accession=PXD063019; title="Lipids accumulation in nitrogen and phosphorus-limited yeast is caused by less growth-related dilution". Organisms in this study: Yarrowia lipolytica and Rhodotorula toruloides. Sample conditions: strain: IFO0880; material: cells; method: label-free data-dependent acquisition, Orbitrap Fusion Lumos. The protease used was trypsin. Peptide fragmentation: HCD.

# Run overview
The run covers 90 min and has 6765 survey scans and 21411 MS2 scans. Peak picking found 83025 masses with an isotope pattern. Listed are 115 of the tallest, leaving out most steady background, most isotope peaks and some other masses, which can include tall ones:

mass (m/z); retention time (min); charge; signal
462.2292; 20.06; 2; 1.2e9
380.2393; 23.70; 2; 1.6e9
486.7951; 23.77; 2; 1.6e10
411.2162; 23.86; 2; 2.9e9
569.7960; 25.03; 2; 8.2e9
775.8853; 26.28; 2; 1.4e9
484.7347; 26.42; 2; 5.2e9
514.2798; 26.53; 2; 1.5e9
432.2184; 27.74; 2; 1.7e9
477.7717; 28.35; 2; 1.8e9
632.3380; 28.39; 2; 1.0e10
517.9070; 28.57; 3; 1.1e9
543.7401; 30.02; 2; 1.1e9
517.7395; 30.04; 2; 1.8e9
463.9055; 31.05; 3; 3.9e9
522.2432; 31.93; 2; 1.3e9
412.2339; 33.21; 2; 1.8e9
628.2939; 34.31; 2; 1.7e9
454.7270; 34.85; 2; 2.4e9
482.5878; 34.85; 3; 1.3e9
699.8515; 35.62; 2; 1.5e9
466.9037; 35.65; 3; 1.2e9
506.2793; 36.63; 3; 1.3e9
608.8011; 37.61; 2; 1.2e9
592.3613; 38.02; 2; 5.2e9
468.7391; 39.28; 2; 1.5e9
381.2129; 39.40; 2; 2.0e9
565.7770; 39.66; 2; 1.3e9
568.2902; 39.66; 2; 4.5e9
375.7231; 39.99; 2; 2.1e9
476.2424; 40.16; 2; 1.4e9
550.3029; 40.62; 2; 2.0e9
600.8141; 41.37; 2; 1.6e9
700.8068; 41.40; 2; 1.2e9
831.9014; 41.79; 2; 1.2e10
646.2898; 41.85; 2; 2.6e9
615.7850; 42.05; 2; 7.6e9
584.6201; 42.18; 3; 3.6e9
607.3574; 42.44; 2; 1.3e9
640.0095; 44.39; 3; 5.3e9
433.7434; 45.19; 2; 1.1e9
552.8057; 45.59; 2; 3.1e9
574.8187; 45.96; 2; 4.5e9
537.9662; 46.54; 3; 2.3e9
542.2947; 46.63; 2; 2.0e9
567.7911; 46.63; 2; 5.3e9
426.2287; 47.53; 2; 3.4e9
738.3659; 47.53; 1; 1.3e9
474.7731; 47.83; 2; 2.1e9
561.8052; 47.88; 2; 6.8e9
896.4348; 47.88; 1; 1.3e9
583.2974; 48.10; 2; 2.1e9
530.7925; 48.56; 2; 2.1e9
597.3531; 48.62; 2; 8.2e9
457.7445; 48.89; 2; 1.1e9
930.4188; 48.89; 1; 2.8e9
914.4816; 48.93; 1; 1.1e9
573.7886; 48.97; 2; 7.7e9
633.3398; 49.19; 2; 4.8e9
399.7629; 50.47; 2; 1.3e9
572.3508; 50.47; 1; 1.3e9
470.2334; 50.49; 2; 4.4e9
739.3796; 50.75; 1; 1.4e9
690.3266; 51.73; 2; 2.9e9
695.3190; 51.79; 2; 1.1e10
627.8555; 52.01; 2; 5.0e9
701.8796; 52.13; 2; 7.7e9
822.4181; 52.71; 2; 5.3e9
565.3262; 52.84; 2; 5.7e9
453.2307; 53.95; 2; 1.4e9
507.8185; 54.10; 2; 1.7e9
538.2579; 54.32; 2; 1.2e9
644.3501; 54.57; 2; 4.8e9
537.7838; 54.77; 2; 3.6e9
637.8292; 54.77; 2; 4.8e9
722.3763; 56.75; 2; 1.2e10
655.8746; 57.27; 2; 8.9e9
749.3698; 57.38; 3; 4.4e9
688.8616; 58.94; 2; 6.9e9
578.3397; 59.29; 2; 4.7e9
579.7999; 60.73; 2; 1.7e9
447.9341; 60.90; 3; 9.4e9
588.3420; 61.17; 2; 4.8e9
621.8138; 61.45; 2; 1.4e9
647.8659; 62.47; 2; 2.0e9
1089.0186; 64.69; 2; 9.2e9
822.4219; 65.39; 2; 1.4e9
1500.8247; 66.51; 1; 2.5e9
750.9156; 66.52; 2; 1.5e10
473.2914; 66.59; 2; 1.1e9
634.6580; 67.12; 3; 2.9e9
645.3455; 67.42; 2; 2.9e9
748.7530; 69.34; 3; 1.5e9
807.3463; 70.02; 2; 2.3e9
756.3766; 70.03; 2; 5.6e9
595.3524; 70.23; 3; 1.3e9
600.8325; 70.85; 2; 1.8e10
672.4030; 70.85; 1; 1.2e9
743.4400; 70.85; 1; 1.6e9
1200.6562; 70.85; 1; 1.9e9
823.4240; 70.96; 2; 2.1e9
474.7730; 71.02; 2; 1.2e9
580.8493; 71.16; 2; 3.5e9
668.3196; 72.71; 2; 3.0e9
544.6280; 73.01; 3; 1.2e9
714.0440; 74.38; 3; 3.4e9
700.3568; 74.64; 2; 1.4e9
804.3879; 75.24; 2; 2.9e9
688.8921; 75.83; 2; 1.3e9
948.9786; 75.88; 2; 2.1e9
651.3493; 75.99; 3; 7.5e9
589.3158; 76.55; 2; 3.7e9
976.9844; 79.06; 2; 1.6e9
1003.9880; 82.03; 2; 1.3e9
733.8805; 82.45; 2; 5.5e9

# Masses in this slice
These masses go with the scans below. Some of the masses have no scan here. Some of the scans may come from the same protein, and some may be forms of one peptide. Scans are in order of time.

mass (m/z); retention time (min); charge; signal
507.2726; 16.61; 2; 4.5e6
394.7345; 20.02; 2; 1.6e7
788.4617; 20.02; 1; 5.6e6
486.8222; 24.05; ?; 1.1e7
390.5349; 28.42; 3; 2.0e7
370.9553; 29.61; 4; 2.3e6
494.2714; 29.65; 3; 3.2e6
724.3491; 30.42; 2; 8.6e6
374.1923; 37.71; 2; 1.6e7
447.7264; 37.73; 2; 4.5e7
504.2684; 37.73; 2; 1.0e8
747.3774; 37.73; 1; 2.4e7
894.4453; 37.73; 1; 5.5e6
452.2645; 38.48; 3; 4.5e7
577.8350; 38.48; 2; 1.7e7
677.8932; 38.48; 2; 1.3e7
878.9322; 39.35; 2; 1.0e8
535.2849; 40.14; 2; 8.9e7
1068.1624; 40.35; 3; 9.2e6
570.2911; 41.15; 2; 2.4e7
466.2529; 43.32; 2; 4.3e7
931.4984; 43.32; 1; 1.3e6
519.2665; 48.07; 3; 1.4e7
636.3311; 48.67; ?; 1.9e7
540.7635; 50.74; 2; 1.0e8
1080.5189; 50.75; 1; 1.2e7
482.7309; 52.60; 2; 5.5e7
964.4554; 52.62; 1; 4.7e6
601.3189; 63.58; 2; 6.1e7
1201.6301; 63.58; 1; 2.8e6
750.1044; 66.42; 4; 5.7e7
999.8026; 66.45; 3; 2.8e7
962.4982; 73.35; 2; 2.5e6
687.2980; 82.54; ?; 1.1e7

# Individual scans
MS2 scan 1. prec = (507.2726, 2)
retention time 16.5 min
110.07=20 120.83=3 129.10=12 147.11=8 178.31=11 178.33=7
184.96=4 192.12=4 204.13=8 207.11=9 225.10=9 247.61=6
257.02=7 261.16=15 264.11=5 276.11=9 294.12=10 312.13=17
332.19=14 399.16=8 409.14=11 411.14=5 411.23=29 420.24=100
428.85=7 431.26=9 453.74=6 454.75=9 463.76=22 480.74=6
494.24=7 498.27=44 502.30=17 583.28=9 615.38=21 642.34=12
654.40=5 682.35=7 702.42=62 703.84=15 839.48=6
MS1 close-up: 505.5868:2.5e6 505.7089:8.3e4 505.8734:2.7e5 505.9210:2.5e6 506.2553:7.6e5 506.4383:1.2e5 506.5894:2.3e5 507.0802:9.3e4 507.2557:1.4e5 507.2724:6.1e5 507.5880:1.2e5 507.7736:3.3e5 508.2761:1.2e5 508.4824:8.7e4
Peak assignments:
mz,ion
420.24,y_9^2+
702.42,y_8
498.27,precursor-H2O^2+
411.23,y_9-H2O^2+
463.76,y_10^2+
615.38,y_7
110.07,immonium H
502.30,y_6
312.13,b_3
261.16,y_3
332.19,y_4
129.10,y_1-H2O
294.12,b_3-H2O
583.28,b_6
431.26,y_5
225.10,SH internal
454.75,y_10-H2O^2+
204.13,y_2
399.16,b_4
147.11,y_1
494.24,b_5-H2O
682.35,b_7
839.48,y_9
Match: SSHSLAVAGGK
Conf.: confident, 99%
Source protein: BY PROTMAP: gi|342321151|gb|EGU13086.1| Kelch repeat protein [Rhodotorula glutinis ATCC 204091] (FGENESH: predicted gene_12.264, A0A0K3CMN8)

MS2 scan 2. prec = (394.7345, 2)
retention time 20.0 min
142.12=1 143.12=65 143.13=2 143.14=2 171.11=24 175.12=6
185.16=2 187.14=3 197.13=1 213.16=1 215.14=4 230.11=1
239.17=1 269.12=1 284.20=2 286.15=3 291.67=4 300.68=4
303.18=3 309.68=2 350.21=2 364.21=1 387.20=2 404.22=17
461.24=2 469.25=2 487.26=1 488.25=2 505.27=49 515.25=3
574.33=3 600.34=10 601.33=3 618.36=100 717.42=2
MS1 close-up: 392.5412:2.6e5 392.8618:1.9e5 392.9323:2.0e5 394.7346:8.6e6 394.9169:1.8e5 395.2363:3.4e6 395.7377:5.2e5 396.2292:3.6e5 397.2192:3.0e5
Peak assignments:
mz,ion
618.36,y_5
143.12,a_2
505.27,y_4
171.11,b_2
404.22,y_3
600.34,y_5-H2O
175.12,y_1
215.14,LT internal
300.68,y_5-H2O^2+
187.14,LT-CO internal
303.18,y_2
286.15,y_2-NH3
601.33,y_5-NH3
717.42,y_6
350.21,y_6-H2O^2+
387.20,y_3-NH3
185.16,VL-CO internal
309.68,y_5^2+
284.20,b_3
488.25,y_4-NH3
487.26,y_4-H2O
230.11,TQ internal
213.16,VL internal
197.13,LT-H2O internal
Match: AVLTTQR
Conf.: confident, 98%
Source protein: assimilatory sulfite reductase (NADPH) (FGENESH: predicted gene_1.333, A0A0K3C730)

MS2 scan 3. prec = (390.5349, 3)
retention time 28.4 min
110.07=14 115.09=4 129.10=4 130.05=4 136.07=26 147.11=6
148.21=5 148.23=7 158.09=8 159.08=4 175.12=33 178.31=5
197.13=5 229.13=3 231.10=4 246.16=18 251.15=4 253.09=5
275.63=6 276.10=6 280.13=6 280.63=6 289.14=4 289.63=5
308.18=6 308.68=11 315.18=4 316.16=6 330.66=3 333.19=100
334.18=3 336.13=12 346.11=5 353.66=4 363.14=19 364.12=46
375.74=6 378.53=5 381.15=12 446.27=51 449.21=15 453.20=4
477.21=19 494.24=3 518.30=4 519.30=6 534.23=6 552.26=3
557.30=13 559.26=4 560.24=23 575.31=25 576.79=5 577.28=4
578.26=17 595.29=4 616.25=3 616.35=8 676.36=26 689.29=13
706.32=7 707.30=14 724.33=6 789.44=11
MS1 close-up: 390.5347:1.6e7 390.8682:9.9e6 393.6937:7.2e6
Peak assignments:
mz,ion
333.19,y_3
446.27,y_4
364.12,b_3-NH3
175.12,y_1
676.36,y_6
575.31,y_5
363.14,b_3-H2O
477.21,b_4-NH3
246.16,y_2
578.26,b_5-NH3
110.07,immonium H
707.30,b_6-NH3
557.30,y_5-H2O
381.15,b_3
789.44,y_7
158.09,y_1-NH3
706.32,b_6-H2O
724.33,b_6
316.16,y_3-NH3
253.09,N(deam)H internal
289.63,b_5-NH3^2+
577.28,b_5-H2O
353.66,b_6-H2O^2+
231.10,TE internal
159.08,SA internal
289.14,b_5-H2O^2+
315.18,y_3-H2O
595.29,b_5
251.15,HL internal
494.24,b_4
229.13,y_2-NH3
Match: QN(deam)HLTELSAR
Conf.: confident, 98%
Source protein: assimilatory sulfite reductase (NADPH) (FGENESH: predicted gene_1.333, A0A0K3C730)

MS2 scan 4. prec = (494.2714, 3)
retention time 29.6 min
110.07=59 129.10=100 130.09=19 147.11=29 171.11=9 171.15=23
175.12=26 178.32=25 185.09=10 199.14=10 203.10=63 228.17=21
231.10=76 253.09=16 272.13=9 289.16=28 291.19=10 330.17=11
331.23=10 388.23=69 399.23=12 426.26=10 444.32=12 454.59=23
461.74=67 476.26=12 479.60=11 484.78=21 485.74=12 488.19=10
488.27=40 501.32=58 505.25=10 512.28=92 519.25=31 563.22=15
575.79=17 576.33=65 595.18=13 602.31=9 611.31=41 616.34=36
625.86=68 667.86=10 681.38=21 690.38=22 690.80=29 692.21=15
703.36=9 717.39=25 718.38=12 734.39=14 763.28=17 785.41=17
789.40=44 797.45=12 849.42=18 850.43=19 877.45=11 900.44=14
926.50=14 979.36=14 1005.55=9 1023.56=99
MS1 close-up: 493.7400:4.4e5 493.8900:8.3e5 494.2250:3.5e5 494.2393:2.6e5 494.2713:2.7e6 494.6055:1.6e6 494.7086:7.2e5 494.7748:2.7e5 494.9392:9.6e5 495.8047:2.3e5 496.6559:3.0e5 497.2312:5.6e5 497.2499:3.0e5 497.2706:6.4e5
Peak assignments:
mz,ion
129.10,y_1-H2O
1023.56,y_9
512.28,y_9^2+
231.10,b_2
625.86,y_11^2+
576.33,y_10^2+
203.10,a_2
110.07,immonium H
611.31,b_11^2+
488.27,precursor-H2O^3+
519.25,b_9^2+
147.11,y_1
690.38,y_12^2+
681.38,y_12-H2O^2+
228.17,VK internal
130.09,y_1-NH3
575.79,b_10^2+
926.50,y_8
900.44,b_8
444.32,y_4
399.23,y_7^2+
797.45,y_7
330.17,b_3
331.23,y_3
291.19,y_5^2+
667.86,b_12^2+
1005.55,y_9-H2O
602.31,b_11-H2O^2+
Match: TEVKPESQ(deam)HIALK
Conf.: confident, 98%
Source protein: RHTO0S01e06172g1_1 (RHTO0S_01e06172g, A0A061ADX9)

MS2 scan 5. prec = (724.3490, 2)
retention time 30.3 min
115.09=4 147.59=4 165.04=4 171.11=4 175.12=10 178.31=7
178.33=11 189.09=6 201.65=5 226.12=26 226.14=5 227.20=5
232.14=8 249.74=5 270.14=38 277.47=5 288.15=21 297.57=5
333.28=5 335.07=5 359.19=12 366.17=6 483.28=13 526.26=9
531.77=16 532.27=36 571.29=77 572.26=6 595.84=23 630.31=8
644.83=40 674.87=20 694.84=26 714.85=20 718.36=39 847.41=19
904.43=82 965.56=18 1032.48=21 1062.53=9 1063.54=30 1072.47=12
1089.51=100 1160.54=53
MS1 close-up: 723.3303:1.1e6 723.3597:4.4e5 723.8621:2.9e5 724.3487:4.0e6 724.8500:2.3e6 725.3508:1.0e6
Peak assignments:
mz,ion
1089.51,y_10
904.43,y_8
571.29,y_5
1160.54,y_11
718.36,y_6
270.14,b_3-H2O
226.12,PQ internal
1032.48,y_9
288.15,b_3
847.41,y_7
359.19,b_4
1072.47,y_10-NH3
175.12,y_1
526.26,b_6-H2O
630.31,y_12^2+
232.14,y_2
189.09,b_2
572.26,y_11-NH3^2+
171.11,VA internal
Match: TSVAGQGEFPQNGR
Conf.: confident, 99%
Source protein: assimilatory sulfite reductase (NADPH) (FGENESH: predicted gene_1.333, A0A0K3C730)

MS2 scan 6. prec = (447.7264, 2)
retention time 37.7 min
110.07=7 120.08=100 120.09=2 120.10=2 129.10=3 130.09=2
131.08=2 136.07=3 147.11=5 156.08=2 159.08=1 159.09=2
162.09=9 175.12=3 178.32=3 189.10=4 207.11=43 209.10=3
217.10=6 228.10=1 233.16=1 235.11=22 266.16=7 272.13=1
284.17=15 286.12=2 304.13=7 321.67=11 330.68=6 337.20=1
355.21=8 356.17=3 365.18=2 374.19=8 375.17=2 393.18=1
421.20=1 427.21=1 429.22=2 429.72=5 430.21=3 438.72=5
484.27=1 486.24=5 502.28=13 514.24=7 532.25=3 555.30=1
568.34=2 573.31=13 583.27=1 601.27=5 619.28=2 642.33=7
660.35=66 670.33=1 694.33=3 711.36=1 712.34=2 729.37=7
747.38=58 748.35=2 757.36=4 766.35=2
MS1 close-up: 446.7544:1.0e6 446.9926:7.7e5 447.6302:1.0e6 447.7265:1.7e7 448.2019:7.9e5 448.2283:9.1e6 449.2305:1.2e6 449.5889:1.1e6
Peak assignments:
mz,ion
120.08,immonium F
660.35,y_6
747.38,y_7
207.11,a_2
235.11,b_2
284.17,y_2
502.28,y_4
573.31,y_5
321.67,y_6-H2O^2+
374.19,y_7^2+
355.21,y_3
729.37,y_7-H2O
266.16,y_2-H2O
110.07,immonium H
642.33,y_6-H2O
304.13,b_3-H2O
330.68,y_6^2+
217.10,b_2-H2O
147.11,y_1
438.72,precursor-H2O^2+
209.10,AH internal
356.17,FAH internal
129.10,y_1-H2O
365.18,y_7-H2O^2+
130.09,y_1-NH3
375.17,b_4-H2O
131.08,SA-CO internal
484.27,y_4-H2O
337.20,y_3-H2O
159.08,SA internal
427.21,AFAH internal
393.18,b_4
Match: FSSAFAHK
Conf.: confident, 99%
Source protein: assimilatory sulfite reductase (NADPH) (FGENESH: predicted gene_1.333, A0A0K3C730)

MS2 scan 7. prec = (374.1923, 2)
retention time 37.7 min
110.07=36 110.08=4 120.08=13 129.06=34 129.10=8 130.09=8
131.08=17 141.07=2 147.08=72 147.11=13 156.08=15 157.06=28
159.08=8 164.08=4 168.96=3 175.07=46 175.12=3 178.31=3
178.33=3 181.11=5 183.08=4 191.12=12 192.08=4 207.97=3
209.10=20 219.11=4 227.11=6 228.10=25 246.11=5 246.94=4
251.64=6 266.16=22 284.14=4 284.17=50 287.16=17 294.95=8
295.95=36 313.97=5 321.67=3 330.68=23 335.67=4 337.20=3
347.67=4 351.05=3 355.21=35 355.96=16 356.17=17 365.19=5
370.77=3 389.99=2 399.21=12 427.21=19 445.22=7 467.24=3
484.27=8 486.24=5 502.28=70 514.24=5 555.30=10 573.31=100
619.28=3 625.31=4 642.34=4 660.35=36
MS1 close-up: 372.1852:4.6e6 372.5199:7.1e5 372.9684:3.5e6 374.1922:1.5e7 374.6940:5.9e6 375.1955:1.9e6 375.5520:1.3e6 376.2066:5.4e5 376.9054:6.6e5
Relative to scan 6, this peptide measures about 147.07 Da lighter. The two peak together, so the shorter may have broken off the longer in the ion source. Shared peaks include that scan's y_1, y_2, y_3, y_4, y_5, y_6 and y_6^2+. Moved by the same mass: scan 6's b_4 to 246.11 (b_3 here).
Peak assignments:
mz,ion
573.31,y_5
147.08,a_2
502.28,y_4
284.17,y_2
175.07,b_2
660.35,y_6
110.07,immonium H
355.21,y_3
157.06,b_2-H2O
228.10,b_3-H2O
330.68,y_6^2+
266.16,y_2-H2O
209.10,AH internal
427.21,AFAH internal
131.08,SA-CO internal
287.16,y_5^2+
356.17,FAH internal
120.08,immonium F
147.11,y_1
191.12,AF-CO internal
484.27,y_4-H2O
159.08,SA internal
130.09,y_1-NH3
129.10,y_1-H2O
251.64,y_4^2+
365.19,precursor-H2O^2+
181.11,AH-CO internal
246.11,b_3
219.11,AF internal
337.20,y_3-H2O
321.67,y_6-H2O^2+
141.07,SA-H2O internal
Match: SSAFAHK
Conf.: confident, 99%
Source protein: assimilatory sulfite reductase (NADPH) (FGENESH: predicted gene_1.333, A0A0K3C730)

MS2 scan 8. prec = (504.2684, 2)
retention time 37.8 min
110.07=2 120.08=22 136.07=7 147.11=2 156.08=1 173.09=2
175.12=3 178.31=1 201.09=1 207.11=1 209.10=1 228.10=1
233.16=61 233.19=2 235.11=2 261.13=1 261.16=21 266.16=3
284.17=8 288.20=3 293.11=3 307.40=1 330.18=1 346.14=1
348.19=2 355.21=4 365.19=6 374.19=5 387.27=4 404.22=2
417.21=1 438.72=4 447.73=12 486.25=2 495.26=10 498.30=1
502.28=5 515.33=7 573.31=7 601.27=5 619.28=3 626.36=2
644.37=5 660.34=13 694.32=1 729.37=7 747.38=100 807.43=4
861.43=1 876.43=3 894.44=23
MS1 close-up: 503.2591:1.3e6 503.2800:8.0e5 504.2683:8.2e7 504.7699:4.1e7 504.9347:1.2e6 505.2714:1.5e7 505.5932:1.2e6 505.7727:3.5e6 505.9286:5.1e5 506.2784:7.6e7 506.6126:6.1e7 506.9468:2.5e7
Against scan 6, the neutral mass is about 113.08 Da heavier. The two peak together, so the shorter may have broken off the longer in the ion source. Shared peaks include that scan's y_1, y_2, y_3, y_4, y_5, y_6, y_7 and y_7^2+. Moved by the same mass: that scan's b_2 to 348.19 (b_3 here).
Peak assignments:
mz,ion
747.38,y_7
233.16,a_2
894.44,y_8
120.08,immonium F
261.16,b_2
660.34,y_6
447.73,y_8^2+
495.26,precursor-H2O^2+
284.17,y_2
573.31,y_5
729.37,y_7-H2O
365.19,y_7-H2O^2+
374.19,y_7^2+
502.28,y_4
355.21,y_3
438.72,y_8-H2O^2+
266.16,y_2-H2O
876.43,y_8-H2O
348.19,b_3
147.11,y_1
110.07,immonium H
235.11,FS internal
330.18,b_3-H2O
209.10,AH internal
417.21,b_4-H2O
207.11,FS-CO internal
Match: LFSSAFAHK
Conf.: confident, 99%
Source protein: assimilatory sulfite reductase (NADPH) (FGENESH: predicted gene_1.333, A0A0K3C730)

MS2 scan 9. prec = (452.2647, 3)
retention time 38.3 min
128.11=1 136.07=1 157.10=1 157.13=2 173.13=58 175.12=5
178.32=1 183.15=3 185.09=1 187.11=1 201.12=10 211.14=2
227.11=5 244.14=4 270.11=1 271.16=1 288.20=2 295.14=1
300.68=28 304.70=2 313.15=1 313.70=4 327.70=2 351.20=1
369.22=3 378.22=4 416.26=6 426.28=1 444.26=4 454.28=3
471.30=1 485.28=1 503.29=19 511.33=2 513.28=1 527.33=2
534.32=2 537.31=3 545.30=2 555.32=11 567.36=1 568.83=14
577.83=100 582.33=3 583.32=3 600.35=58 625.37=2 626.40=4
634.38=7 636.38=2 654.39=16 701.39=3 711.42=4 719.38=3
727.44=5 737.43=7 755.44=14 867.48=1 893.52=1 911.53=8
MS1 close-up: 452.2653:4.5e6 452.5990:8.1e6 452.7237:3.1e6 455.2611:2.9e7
Peak assignments:
mz,ion
577.83,y_10^2+
600.35,y_5
173.13,a_2
300.68,y_5^2+
503.29,y_4
654.39,b_6
568.83,y_10-H2O^2+
755.44,b_7
201.12,b_2
911.53,y_8
634.38,y_11^2+
737.43,b_7-H2O
416.26,y_3
727.44,a_7
175.12,y_1
244.14,SR internal
626.40,a_6
444.26,b_4
378.22,b_7^2+
701.39,y_6
582.33,y_5-H2O
369.22,b_7-H2O^2+
183.15,PL-CO internal
454.28,LSRP internal
583.32,y_5-NH3
211.14,PL internal
288.20,y_2
327.70,b_6^2+
534.32,y_9^2+
625.37,y_11-H2O^2+
636.38,b_6-H2O
271.16,b_5^2+
185.09,PS internal
313.15,PSQ internal
157.10,PS-CO internal
351.20,y_6^2+
893.52,y_8-H2O
295.14,PSQ-H2O internal
485.28,y_4-H2O
Match: SLSRPLTPSQLR
Conf.: confident, 99%
Source protein: assimilatory sulfite reductase (NADPH) (FGENESH: predicted gene_1.333, A0A0K3C730)

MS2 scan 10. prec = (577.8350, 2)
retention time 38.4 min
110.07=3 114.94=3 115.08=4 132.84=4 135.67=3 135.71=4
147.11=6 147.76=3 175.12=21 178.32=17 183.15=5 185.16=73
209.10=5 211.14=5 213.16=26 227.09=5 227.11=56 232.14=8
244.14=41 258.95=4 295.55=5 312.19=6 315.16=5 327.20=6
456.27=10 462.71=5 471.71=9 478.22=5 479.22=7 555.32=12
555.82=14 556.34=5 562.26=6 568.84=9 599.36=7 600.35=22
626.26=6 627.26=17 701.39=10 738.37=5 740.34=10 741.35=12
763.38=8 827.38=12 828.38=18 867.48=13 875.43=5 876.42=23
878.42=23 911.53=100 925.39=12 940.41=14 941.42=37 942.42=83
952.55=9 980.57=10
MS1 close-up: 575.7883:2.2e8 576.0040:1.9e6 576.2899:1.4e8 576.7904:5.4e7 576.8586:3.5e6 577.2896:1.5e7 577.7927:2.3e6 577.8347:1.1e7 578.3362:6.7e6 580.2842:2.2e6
Compared with scan 9, this peptide measures about 200.12 Da lighter. The two peak together, so the shorter may have broken off the longer in the ion source. Recurring here: scan 9's y_1, y_5, y_6 and y_8. Moved by the same mass: that scan's b_4 to 244.14 (b_2 here), b_7 to 555.32 (b_5 here).
Peak assignments:
mz,ion
911.53,y_8
227.11,b_2-NH3
244.14,b_2
600.35,y_5
175.12,y_1
867.48,b_8
555.32,b_5
980.57,b_9
701.39,y_6
456.27,y_8^2+
568.84,precursor-H2O^2+
952.55,a_9
Match: SRPLTPSQLR
Conf.: confident, 98%
Source protein: assimilatory sulfite reductase (NADPH) (FGENESH: predicted gene_1.333, A0A0K3C730)

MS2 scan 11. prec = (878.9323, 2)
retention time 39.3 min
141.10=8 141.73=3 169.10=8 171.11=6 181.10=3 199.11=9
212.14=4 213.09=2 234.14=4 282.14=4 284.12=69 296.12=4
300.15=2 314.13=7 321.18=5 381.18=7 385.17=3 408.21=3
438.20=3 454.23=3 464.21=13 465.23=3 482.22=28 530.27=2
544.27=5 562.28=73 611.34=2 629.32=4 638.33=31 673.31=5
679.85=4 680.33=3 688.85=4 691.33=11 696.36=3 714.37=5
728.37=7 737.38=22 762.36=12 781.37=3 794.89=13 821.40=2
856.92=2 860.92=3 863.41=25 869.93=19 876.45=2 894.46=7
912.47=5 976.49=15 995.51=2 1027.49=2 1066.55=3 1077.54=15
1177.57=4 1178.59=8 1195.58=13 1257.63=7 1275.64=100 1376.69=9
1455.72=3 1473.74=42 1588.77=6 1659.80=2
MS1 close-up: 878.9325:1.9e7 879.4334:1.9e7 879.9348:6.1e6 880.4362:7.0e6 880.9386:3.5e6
Peak assignments:
mz,ion
1275.64,y_13
562.28,y_6
284.12,b_3
1473.74,y_15
638.33,y_13^2+
482.22,b_5
863.41,y_9
737.38,y_15^2+
869.93,precursor-H2O^2+
1077.54,y_11
976.49,y_10
1195.58,b_12
794.89,y_16^2+
464.21,b_5-H2O
762.36,y_8
691.33,y_7
1376.69,y_14
199.11,PT internal
169.10,b_2
141.10,a_2
1178.59,y_12
1257.63,y_13-H2O
894.46,b_9
314.13,DPT internal
381.18,b_4
728.37,y_15-H2O^2+
1588.77,y_16
171.11,PT-CO internal
673.31,y_7-H2O
544.27,y_6-H2O
321.18,y_3
1177.57,b_12-H2O
629.32,y_13-H2O^2+
688.85,y_14^2+
679.85,y_14-H2O^2+
282.14,TPT-H2O internal
296.12,DPT-H2O internal
234.14,y_2
680.33,b_7
781.37,b_8
181.10,PT-H2O internal
1455.72,y_15-H2O
465.23,y_5
385.17,ADPT internal
454.23,a_5
408.21,y_4
1066.55,b_11
876.45,b_9-H2O
300.15,TPT internal
213.09,DP internal
1659.80,y_17
821.40,y_17-H2O^2+
530.27,y_11-H2O^2+
611.34,PTPTTL internal
995.51,b_10
Match: PADPTPTTLTAEPGSSSK
Conf.: confident, 99%
Source protein: Quinonprotein alcohol dehydrogenase-like superfamily (AAT19DRAFT_10521, A0A2S9ZZ18)

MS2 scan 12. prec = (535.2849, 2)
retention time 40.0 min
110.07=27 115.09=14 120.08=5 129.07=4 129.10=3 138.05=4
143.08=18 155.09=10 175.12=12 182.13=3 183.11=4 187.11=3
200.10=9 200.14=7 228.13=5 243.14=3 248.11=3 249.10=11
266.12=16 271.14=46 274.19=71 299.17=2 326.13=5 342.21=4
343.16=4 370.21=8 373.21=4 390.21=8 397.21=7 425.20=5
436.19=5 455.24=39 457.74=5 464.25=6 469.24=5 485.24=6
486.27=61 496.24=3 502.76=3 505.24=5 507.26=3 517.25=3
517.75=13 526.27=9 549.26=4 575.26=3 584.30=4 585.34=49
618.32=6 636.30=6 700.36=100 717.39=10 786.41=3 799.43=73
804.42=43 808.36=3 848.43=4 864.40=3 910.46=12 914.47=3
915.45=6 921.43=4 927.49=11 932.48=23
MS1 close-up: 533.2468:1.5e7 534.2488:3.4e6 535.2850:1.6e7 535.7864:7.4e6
Peak assignments:
mz,ion
700.36,y_6
799.43,y_7
274.19,y_2
486.27,y_4
585.34,y_5
271.14,b_3
455.24,y_8-H2O^2+
143.08,b_2
115.09,a_2
175.12,y_1
910.46,y_8-NH3
927.49,y_8
200.10,AQ internal
370.21,b_4
200.14,QV-CO internal
485.24,b_5
464.25,y_8^2+
469.24,y_4-NH3
228.13,QV internal
343.16,QVD internal
342.21,a_4
584.30,b_6
243.14,a_3
299.17,AQV internal
Match: AAQVDVPDVR
Conf.: confident, 99%
Source protein: a variant or close relative of RuvB-like helicase 2 (Rt10032_c02g1035, A0A511K9I9)

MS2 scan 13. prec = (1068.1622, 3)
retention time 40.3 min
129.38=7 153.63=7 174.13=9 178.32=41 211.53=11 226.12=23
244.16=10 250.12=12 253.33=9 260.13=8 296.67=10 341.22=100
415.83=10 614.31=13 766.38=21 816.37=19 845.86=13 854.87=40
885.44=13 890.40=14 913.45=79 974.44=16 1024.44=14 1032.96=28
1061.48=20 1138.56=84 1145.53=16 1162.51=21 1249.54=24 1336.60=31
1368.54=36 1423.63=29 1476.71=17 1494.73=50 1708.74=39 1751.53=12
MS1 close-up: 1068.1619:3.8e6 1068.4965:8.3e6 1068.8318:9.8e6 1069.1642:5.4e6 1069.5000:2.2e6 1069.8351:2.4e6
Peak assignments:
mz,ion
341.22,y_3
1138.56,b_10
913.45,b_8
1494.73,b_14
854.87,y_18^2+
1708.74,y_18
1336.60,y_14
1423.63,y_15
1032.96,y_22^2+
1249.54,y_13
226.12,PQ internal
1162.51,y_12
766.38,b_7
1061.48,y_11
816.37,y_8
1476.71,b_14-H2O
1145.53,y_24^2+
974.44,y_10
890.40,y_19^2+
1024.44,y_22-NH3^2+
614.31,y_6
845.86,y_18-H2O^2+
244.16,y_2
Match: ILSHSNNFPQPTSAPSTSSSTSSASDGTDPPK
Conf.: fairly confident, 90%
Source protein: assimilatory sulfite reductase (NADPH) (FGENESH: predicted gene_1.333, A0A0K3C730)

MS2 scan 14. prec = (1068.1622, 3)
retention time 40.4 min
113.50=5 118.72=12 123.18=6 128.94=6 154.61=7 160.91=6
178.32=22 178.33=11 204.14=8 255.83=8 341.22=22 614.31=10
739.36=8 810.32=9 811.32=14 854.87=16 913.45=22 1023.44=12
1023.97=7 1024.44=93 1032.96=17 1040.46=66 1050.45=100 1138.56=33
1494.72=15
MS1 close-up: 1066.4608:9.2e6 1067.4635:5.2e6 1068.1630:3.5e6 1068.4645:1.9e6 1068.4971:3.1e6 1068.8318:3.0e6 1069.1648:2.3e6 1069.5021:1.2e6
Same precursor as scan 13 and at about the same time. Recurring here: scan 13's b_8, b_10, b_14, y_3, y_6, y_18^2+ and y_22^2+.
Peak assignments:
mz,ion
1024.44,y_22-NH3^2+
1138.56,b_10
341.22,y_3
913.45,b_8
1032.96,y_22^2+
854.87,y_18^2+
1494.72,b_14
614.31,y_6
739.36,b_14-NH3^2+
Match: ILSHSNNFPQPTSAPSTSSSTSSASDGTDPPK
Conf.: tentative, 60%
Alternative assignments: other (tentative, 40%)
Source protein: assimilatory sulfite reductase (NADPH) (FGENESH: predicted gene_1.333, A0A0K3C730), if the peptide is right

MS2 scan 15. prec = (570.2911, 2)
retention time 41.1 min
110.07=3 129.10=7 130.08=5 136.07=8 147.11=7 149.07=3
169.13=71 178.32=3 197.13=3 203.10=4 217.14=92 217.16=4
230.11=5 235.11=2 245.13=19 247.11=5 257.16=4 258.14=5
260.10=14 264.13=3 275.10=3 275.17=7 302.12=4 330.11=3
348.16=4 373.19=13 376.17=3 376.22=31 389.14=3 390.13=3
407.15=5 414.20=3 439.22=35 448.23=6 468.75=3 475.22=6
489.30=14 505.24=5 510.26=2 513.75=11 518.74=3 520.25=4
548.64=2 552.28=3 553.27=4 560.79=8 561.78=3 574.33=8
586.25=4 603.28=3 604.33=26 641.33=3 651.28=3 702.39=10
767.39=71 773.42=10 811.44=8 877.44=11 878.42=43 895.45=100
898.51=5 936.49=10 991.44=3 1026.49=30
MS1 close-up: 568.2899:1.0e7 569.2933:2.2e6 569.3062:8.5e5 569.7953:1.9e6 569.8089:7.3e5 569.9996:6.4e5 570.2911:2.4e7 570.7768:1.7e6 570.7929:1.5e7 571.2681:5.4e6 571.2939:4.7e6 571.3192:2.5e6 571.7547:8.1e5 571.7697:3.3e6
Peak assignments:
mz,ion
895.45,y_7
217.14,a_2
767.39,y_6
878.42,y_7-NH3
439.22,y_7-H2O^2+
376.22,y_3
1026.49,y_8
604.33,y_5
245.13,b_2
489.30,y_4
260.10,MQ internal
373.19,b_3
513.75,y_8^2+
877.44,y_7-H2O
136.07,immonium Y
147.11,y_1
275.17,y_2
129.10,y_1-H2O
448.23,y_7^2+
258.14,y_2-NH3
130.08,y_1-NH3
230.11,TQ internal
407.15,QYD internal
505.24,y_8-NH3^2+
257.16,y_2-H2O
651.28,b_5
561.78,precursor-NH3^2+
Match: LMQYDITQK
Conf.: confident, 99%
Source protein: DNA polymerase (FGENESH: predicted gene_1.226, A0A0K3C7E2)

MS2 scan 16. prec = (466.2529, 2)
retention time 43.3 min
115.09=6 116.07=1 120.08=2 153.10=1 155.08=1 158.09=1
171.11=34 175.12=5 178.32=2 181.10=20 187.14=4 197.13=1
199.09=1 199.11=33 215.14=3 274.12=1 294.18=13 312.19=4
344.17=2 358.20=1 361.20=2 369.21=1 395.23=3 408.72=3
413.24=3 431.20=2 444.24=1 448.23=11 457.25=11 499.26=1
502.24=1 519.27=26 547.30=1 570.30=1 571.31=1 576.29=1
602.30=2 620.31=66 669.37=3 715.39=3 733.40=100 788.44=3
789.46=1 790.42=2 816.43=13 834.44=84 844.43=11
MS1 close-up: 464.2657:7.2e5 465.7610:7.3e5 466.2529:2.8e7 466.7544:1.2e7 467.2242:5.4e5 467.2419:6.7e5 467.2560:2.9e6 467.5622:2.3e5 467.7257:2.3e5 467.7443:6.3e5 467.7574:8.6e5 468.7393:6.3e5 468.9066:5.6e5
Peak assignments:
mz,ion
733.40,y_6
834.44,y_7
620.31,y_5
171.11,a_2
199.11,b_2
519.27,y_4
181.10,b_2-H2O
294.18,b_3-H2O
816.43,y_7-H2O
457.25,precursor-H2O^2+
448.23,y_3
175.12,y_1
187.14,TL-CO internal
312.19,b_3
413.24,b_4
215.14,TL internal
715.39,y_6-H2O
395.23,b_4-H2O
408.72,y_7-H2O^2+
361.20,y_2
344.17,y_2-NH3
602.30,y_5-H2O
431.20,y_3-NH3
358.20,y_6-H2O^2+
571.31,b_6
274.12,SW internal
158.09,y_1-NH3
502.24,y_4-NH3
197.13,TL-H2O internal
Match: PTLTASWR
Conf.: confident, 99%
Source protein: BY PROTMAP: gi|342321151|gb|EGU13086.1| Kelch repeat protein [Rhodotorula glutinis ATCC 204091] (FGENESH: predicted gene_12.264, A0A0K3CMN8)

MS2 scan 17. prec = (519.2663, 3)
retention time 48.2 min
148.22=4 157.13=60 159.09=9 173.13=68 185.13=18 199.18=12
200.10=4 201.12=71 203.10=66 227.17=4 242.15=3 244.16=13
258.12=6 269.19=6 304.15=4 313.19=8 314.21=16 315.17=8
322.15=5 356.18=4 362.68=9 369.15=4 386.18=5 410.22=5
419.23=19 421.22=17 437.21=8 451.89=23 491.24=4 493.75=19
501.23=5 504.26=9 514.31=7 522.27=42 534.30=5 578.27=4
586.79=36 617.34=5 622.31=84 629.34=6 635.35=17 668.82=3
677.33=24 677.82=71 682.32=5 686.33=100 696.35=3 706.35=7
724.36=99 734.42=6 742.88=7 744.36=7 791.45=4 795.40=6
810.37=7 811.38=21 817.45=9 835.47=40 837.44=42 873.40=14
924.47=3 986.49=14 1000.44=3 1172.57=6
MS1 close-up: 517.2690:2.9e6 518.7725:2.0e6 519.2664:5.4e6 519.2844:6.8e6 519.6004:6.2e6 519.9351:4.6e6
Peak assignments:
mz,ion
686.33,y_11^2+
622.31,y_10^2+
677.82,y_11-NH3^2+
157.13,a_2
586.79,y_9^2+
677.33,y_11-H2O^2+
493.75,y_8^2+
185.13,b_2
873.40,y_7
986.49,y_8
244.16,y_2
159.09,immonium W
313.19,b_3
437.21,y_7^2+
315.17,y_5^2+
514.31,y_4
742.88,y_12^2+
744.36,y_6
1172.57,y_9
629.34,y_5
795.40,b_7-NH3
258.12,AW internal
386.18,QAW internal
200.10,QA internal
578.27,y_9-NH3^2+
242.15,LQ internal
Match: ALQAWLEDDRNPK
Conf.: confident, 99%
Source protein: assimilatory sulfite reductase (NADPH) (FGENESH: predicted gene_1.333, A0A0K3C730)

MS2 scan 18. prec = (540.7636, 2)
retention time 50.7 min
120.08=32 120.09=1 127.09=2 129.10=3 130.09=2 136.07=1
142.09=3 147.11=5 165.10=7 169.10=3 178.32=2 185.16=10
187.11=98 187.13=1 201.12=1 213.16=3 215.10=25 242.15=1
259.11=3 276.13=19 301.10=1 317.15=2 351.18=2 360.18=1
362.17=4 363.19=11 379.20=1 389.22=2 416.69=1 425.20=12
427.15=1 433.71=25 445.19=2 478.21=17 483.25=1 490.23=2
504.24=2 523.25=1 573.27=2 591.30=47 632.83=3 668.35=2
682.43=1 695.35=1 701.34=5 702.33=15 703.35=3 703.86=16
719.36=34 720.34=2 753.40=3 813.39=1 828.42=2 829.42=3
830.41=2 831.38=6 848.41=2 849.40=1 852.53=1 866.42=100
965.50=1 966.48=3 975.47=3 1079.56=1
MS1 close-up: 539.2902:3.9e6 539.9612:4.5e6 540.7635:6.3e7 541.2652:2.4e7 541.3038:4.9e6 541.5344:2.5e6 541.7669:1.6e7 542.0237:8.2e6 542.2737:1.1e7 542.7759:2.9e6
Peak assignments:
mz,ion
866.42,y_7
187.11,a_2
591.30,y_5
719.36,y_6
120.08,immonium F
433.71,y_7^2+
215.10,b_2
276.13,FQ internal
478.21,y_4
702.33,y_6-NH3
425.20,y_7-NH3^2+
363.19,y_3
701.34,y_6-H2O
147.11,y_1
362.17,b_3
129.10,y_1-H2O
490.23,b_4
848.41,y_7-H2O
130.09,y_1-NH3
389.22,FQL internal
504.24,FQLD internal
351.18,y_6-H2O^2+
445.19,LDSE internal
965.50,y_8
483.25,y_8^2+
849.40,y_7-NH3
360.18,y_6^2+
242.15,QL internal
Match: DVFQLDSEK
Conf.: confident, 99%
Source protein: assimilatory sulfite reductase (NADPH) (FGENESH: predicted gene_1.333, A0A0K3C730)

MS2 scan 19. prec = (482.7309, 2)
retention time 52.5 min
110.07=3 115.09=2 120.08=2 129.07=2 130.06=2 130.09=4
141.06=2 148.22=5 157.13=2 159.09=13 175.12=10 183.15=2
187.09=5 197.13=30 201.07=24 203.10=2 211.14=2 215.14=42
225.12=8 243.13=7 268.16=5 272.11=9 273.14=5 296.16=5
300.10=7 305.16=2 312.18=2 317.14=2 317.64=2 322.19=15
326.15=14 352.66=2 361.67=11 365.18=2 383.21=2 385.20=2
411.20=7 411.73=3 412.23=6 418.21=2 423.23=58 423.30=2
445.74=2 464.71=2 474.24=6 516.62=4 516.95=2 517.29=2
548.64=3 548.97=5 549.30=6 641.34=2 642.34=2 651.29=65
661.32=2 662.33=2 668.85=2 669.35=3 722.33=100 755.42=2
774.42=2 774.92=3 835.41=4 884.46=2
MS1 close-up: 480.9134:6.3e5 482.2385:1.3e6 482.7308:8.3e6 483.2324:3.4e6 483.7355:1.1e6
Peak assignments:
mz,ion
722.33,y_5
651.29,y_4
423.23,y_3
215.14,a_2
322.19,y_2
326.15,y_4^2+
361.67,y_5^2+
175.12,y_1
272.11,AC(nem)-CO internal
225.12,b_2-H2O
243.13,b_2
300.10,AC(nem) internal
296.16,b_3-H2O
835.41,y_6
317.14,y_4-H2O^2+
352.66,y_5-H2O^2+
418.21,y_6^2+
317.64,y_4-NH3^2+
305.16,y_2-NH3
120.08,immonium F
Match: ELAC(nem)TFR
Conf.: confident, 99%
Source protein: Quinonprotein alcohol dehydrogenase-like superfamily (AAT19DRAFT_10521, A0A2S9ZZ18)

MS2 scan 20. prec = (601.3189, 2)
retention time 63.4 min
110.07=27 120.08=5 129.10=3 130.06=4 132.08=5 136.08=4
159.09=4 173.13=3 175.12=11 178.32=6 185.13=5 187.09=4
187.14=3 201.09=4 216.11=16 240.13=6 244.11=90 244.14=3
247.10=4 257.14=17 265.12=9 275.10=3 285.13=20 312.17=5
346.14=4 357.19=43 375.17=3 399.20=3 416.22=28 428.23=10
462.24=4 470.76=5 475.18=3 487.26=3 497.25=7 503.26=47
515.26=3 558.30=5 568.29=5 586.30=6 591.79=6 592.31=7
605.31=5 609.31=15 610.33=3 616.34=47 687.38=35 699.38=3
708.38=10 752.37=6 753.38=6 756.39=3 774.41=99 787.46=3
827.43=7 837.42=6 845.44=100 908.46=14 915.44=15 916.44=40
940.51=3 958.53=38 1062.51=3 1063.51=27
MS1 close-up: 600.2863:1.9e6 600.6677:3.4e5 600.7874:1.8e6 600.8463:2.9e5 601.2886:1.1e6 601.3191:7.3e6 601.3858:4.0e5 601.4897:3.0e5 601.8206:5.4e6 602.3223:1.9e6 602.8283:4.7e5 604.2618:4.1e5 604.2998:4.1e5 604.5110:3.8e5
Peak assignments:
mz,ion
845.44,y_9
774.41,y_8
244.11,b_2
616.34,y_6
503.26,y_5
357.19,b_3
958.53,y_10
687.38,y_7
416.22,y_4
216.11,a_2
175.12,y_1
428.23,b_4
497.25,b_5-H2O
827.43,y_9-H2O
592.31,precursor-H2O^2+
586.30,b_6
185.13,LA internal
568.29,b_6-H2O
558.30,a_6
470.76,y_10-H2O^2+
159.09,immonium W
399.20,y_4-NH3
699.38,b_7
515.26,b_5
756.39,y_8-H2O
Match: GWLASALSPSGR
Conf.: confident, 99%
Source protein: BY PROTMAP: gi|342321151|gb|EGU13086.1| Kelch repeat protein [Rhodotorula glutinis ATCC 204091] (FGENESH: predicted gene_12.264, A0A0K3CMN8)
Likely also present: HFYFMALDR (2+, m/z 600.29): b_2 285.13, y_5 605.31, y_6 752.37, y_7 915.44, y_8 1062.51

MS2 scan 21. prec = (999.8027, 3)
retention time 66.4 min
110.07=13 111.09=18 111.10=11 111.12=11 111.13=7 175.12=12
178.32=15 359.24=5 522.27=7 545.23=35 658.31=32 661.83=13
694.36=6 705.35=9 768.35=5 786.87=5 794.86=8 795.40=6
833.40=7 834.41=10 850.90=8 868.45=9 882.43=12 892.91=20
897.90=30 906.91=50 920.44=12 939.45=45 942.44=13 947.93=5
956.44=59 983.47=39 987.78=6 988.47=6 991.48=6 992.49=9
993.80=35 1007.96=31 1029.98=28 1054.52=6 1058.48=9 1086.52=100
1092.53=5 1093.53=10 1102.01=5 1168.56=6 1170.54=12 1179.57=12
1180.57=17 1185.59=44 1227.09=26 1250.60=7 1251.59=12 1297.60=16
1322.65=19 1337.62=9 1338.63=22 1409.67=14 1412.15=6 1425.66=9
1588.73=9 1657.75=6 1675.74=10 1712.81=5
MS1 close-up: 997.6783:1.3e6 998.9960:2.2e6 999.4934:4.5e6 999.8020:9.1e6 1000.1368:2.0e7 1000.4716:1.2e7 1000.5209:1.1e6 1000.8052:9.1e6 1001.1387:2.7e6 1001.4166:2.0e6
Peak assignments:
mz,ion
1086.52,y_10
956.44,b_18^2+
906.91,b_17^2+
939.45,y_9
1185.59,y_11
983.47,b_9
993.80,precursor-H2O^3+
545.23,b_5
658.31,b_6
1007.96,y_19^2+
897.90,b_17-H2O^2+
1029.98,b_19^2+
1227.09,y_23^2+
1338.63,b_26-H2O^2+
1322.65,y_12
1297.60,b_13
1409.67,y_13
661.83,y_12^2+
110.07,immonium H
1170.54,y_22^2+
175.12,y_1
882.43,y_8
1093.53,b_11-H2O
1675.74,b_16
1588.73,b_15
1058.48,b_20^2+
1425.66,b_14
868.45,b_8
705.35,y_13^2+
850.90,y_15^2+
794.86,b_15^2+
522.27,y_4
795.40,y_7
1054.52,b_10
1168.56,b_12
1657.75,b_16-H2O
1412.15,b_27^2+
694.36,y_6
947.93,b_18-NH3^2+
786.87,y_14^2+
1102.01,b_21^2+
Match: RGESDIPIDAGGEQYSHVFGSTATAFER
Conf.: confident, 99%
Source protein: DNA polymerase (FGENESH: predicted gene_1.226, A0A0K3C7E2)

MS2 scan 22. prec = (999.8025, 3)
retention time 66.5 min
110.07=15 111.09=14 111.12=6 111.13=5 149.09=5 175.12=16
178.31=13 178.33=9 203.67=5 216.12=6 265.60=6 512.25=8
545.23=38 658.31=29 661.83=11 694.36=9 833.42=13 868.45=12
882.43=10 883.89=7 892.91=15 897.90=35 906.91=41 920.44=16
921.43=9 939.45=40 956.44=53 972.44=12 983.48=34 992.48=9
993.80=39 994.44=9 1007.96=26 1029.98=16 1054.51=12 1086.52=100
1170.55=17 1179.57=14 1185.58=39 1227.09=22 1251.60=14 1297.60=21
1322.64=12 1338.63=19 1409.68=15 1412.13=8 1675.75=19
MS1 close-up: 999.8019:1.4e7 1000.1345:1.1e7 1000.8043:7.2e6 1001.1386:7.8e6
Same precursor as scan 21 and at about the same time. Recurring here: scan 21's y_10, y_11, y_12, y_12^2+, y_13, y_19^2+, y_22^2+ and y_23^2+.
Peak assignments:
mz,ion
1086.52,y_10
956.44,b_18^2+
906.91,b_17^2+
939.45,y_9
1185.58,y_11
993.80,precursor-H2O^3+
545.23,b_5
897.90,b_17-H2O^2+
983.48,b_9
658.31,b_6
1007.96,y_19^2+
1227.09,y_23^2+
1297.60,b_13
1675.75,b_16
1170.55,y_22^2+
175.12,y_1
1029.98,b_19^2+
1409.68,y_13
110.07,immonium H
1054.51,b_10
868.45,b_8
1322.64,y_12
972.44,y_18^2+
661.83,y_12^2+
882.43,y_8
921.43,y_9-H2O
694.36,y_6
1412.13,b_27^2+
Match: RGESDIPIDAGGEQYSHVFGSTATAFER
Conf.: confident, 99%
Source protein: DNA polymerase (FGENESH: predicted gene_1.226, A0A0K3C7E2)

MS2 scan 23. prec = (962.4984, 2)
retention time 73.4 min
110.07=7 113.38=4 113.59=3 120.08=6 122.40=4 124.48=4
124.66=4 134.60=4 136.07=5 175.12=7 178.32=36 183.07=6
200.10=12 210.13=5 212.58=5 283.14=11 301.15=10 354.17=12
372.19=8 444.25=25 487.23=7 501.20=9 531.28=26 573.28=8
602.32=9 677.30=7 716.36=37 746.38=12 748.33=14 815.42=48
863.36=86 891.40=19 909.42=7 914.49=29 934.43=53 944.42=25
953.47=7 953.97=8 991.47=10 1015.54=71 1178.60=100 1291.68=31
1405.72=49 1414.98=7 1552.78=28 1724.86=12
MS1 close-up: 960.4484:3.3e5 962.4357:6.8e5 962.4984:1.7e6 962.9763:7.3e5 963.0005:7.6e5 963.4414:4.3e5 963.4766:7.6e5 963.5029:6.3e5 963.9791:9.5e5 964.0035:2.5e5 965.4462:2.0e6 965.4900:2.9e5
Peak assignments:
mz,ion
1178.60,y_11
1015.54,y_10
1405.72,y_13
815.42,y_8
716.36,y_7
1291.68,y_12
914.49,y_9
1552.78,y_14
531.28,y_5
444.25,y_4
354.17,b_4-H2O
1724.86,y_16
746.38,b_7
200.10,b_2
283.14,b_3-H2O
301.15,b_3
602.32,y_6
953.97,precursor-NH3^2+
372.19,b_4
909.42,b_8
953.47,precursor-H2O^2+
175.12,y_1
183.07,b_2-NH3
120.08,immonium F
136.07,immonium Y
Match: AQTAFNLYTVVNASPATR
Conf.: confident, 99%
Source protein: Quinonprotein alcohol dehydrogenase-like superfamily (AAT19DRAFT_10521, A0A2S9ZZ18)

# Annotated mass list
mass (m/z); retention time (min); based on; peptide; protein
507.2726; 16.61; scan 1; SSHSLAVAGGK; BY PROTMAP: gi|342321151|gb|EGU13086.1| Kelch repeat protein [Rhodotorula glutinis ATCC 204091] (A0A0K3CMN8)
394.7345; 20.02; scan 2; AVLTTQR; assimilatory sulfite reductase (NADPH) (A0A0K3C730)
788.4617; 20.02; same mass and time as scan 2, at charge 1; AVLTTQR; assimilatory sulfite reductase (NADPH) (A0A0K3C730)
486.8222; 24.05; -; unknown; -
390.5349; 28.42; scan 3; QN(deam)HLTELSAR; assimilatory sulfite reductase (NADPH) (A0A0K3C730)
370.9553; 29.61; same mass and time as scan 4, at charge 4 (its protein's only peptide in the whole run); TEVKPESQ(deam)HIALK; RHTO0S01e06172g1_1 (A0A061ADX9) (rests on one peptide)
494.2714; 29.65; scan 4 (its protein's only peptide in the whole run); TEVKPESQ(deam)HIALK; RHTO0S01e06172g1_1 (A0A061ADX9) (rests on one peptide)
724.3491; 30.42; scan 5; TSVAGQGEFPQNGR; assimilatory sulfite reductase (NADPH) (A0A0K3C730)
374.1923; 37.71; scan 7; SSAFAHK; assimilatory sulfite reductase (NADPH) (A0A0K3C730)
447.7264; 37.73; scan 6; FSSAFAHK; assimilatory sulfite reductase (NADPH) (A0A0K3C730)
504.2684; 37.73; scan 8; LFSSAFAHK; assimilatory sulfite reductase (NADPH) (A0A0K3C730)
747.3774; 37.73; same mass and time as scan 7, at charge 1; SSAFAHK; assimilatory sulfite reductase (NADPH) (A0A0K3C730)
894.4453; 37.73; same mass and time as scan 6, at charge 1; FSSAFAHK; assimilatory sulfite reductase (NADPH) (A0A0K3C730)
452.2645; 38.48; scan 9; SLSRPLTPSQLR; assimilatory sulfite reductase (NADPH) (A0A0K3C730)
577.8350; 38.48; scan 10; SRPLTPSQLR; assimilatory sulfite reductase (NADPH) (A0A0K3C730)
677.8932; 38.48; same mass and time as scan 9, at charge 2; SLSRPLTPSQLR; assimilatory sulfite reductase (NADPH) (A0A0K3C730)
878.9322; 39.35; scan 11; PADPTPTTLTAEPGSSSK; Quinonprotein alcohol dehydrogenase-like superfamily (A0A2S9ZZ18)
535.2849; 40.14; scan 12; AAQVDVPDVR; a variant or close relative of RuvB-like helicase 2 (A0A511K9I9)
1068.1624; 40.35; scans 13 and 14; ILSHSNNFPQPTSAPSTSSSTSSASDGTDPPK; assimilatory sulfite reductase (NADPH) (A0A0K3C730)
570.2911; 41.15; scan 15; LMQYDITQK; DNA polymerase (A0A0K3C7E2)
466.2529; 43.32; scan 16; PTLTASWR; BY PROTMAP: gi|342321151|gb|EGU13086.1| Kelch repeat protein [Rhodotorula glutinis ATCC 204091] (A0A0K3CMN8)
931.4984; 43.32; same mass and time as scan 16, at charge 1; PTLTASWR; BY PROTMAP: gi|342321151|gb|EGU13086.1| Kelch repeat protein [Rhodotorula glutinis ATCC 204091] (A0A0K3CMN8)
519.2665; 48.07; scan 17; ALQAWLEDDRNPK; assimilatory sulfite reductase (NADPH) (A0A0K3C730)
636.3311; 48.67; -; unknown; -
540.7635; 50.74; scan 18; DVFQLDSEK; assimilatory sulfite reductase (NADPH) (A0A0K3C730)
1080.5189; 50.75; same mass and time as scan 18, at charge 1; DVFQLDSEK; assimilatory sulfite reductase (NADPH) (A0A0K3C730)
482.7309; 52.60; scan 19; ELAC(nem)TFR; Quinonprotein alcohol dehydrogenase-like superfamily (A0A2S9ZZ18)
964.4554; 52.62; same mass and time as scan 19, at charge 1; ELAC(nem)TFR; Quinonprotein alcohol dehydrogenase-like superfamily (A0A2S9ZZ18)
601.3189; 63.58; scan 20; GWLASALSPSGR; BY PROTMAP: gi|342321151|gb|EGU13086.1| Kelch repeat protein [Rhodotorula glutinis ATCC 204091] (A0A0K3CMN8)
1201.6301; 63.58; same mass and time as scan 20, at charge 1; GWLASALSPSGR; BY PROTMAP: gi|342321151|gb|EGU13086.1| Kelch repeat protein [Rhodotorula glutinis ATCC 204091] (A0A0K3CMN8)
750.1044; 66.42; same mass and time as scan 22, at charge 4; RGESDIPIDAGGEQYSHVFGSTATAFER; DNA polymerase (A0A0K3C7E2)
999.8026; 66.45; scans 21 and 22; RGESDIPIDAGGEQYSHVFGSTATAFER; DNA polymerase (A0A0K3C7E2)
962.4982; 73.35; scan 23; AQTAFNLYTVVNASPATR; Quinonprotein alcohol dehydrogenase-like superfamily (A0A2S9ZZ18)
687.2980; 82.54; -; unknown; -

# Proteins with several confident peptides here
- Scans 1, 16 and 20: 3 peptides of BY PROTMAP: gi|342321151|gb|EGU13086.1| Kelch repeat protein [Rhodotorula glutinis ATCC 204091] (FGENESH: predicted gene_12.264, A0A0K3CMN8). These scans cover residues 2-9, 20-30 and 355-366 of its 392 residues.
- Scans 2, 3, 5, 6, 7, 8, 9, 10, 13, 17 and 18: 11 peptides of assimilatory sulfite reductase (NADPH) (FGENESH: predicted gene_1.333, A0A0K3C730). These scans cover residues 118-149, 372-380, 420-431, 602-614, 775-783, 795-804, 896-909 and 1286-1292 of its 1573 residues. Scan 14 may belong here too.
- Scans 11, 19 and 23: 3 peptides of Quinonprotein alcohol dehydrogenase-like superfamily (AAT19DRAFT_10521, A0A2S9ZZ18). These scans cover residues 2-19, 236-242 and 249-266 of its 413 residues.
- Scans 15, 21 and 22: 2 peptides of DNA polymerase (FGENESH: predicted gene_1.226, A0A0K3C7E2). These scans cover residues 544-571 and 1037-1045 of its 1555 residues.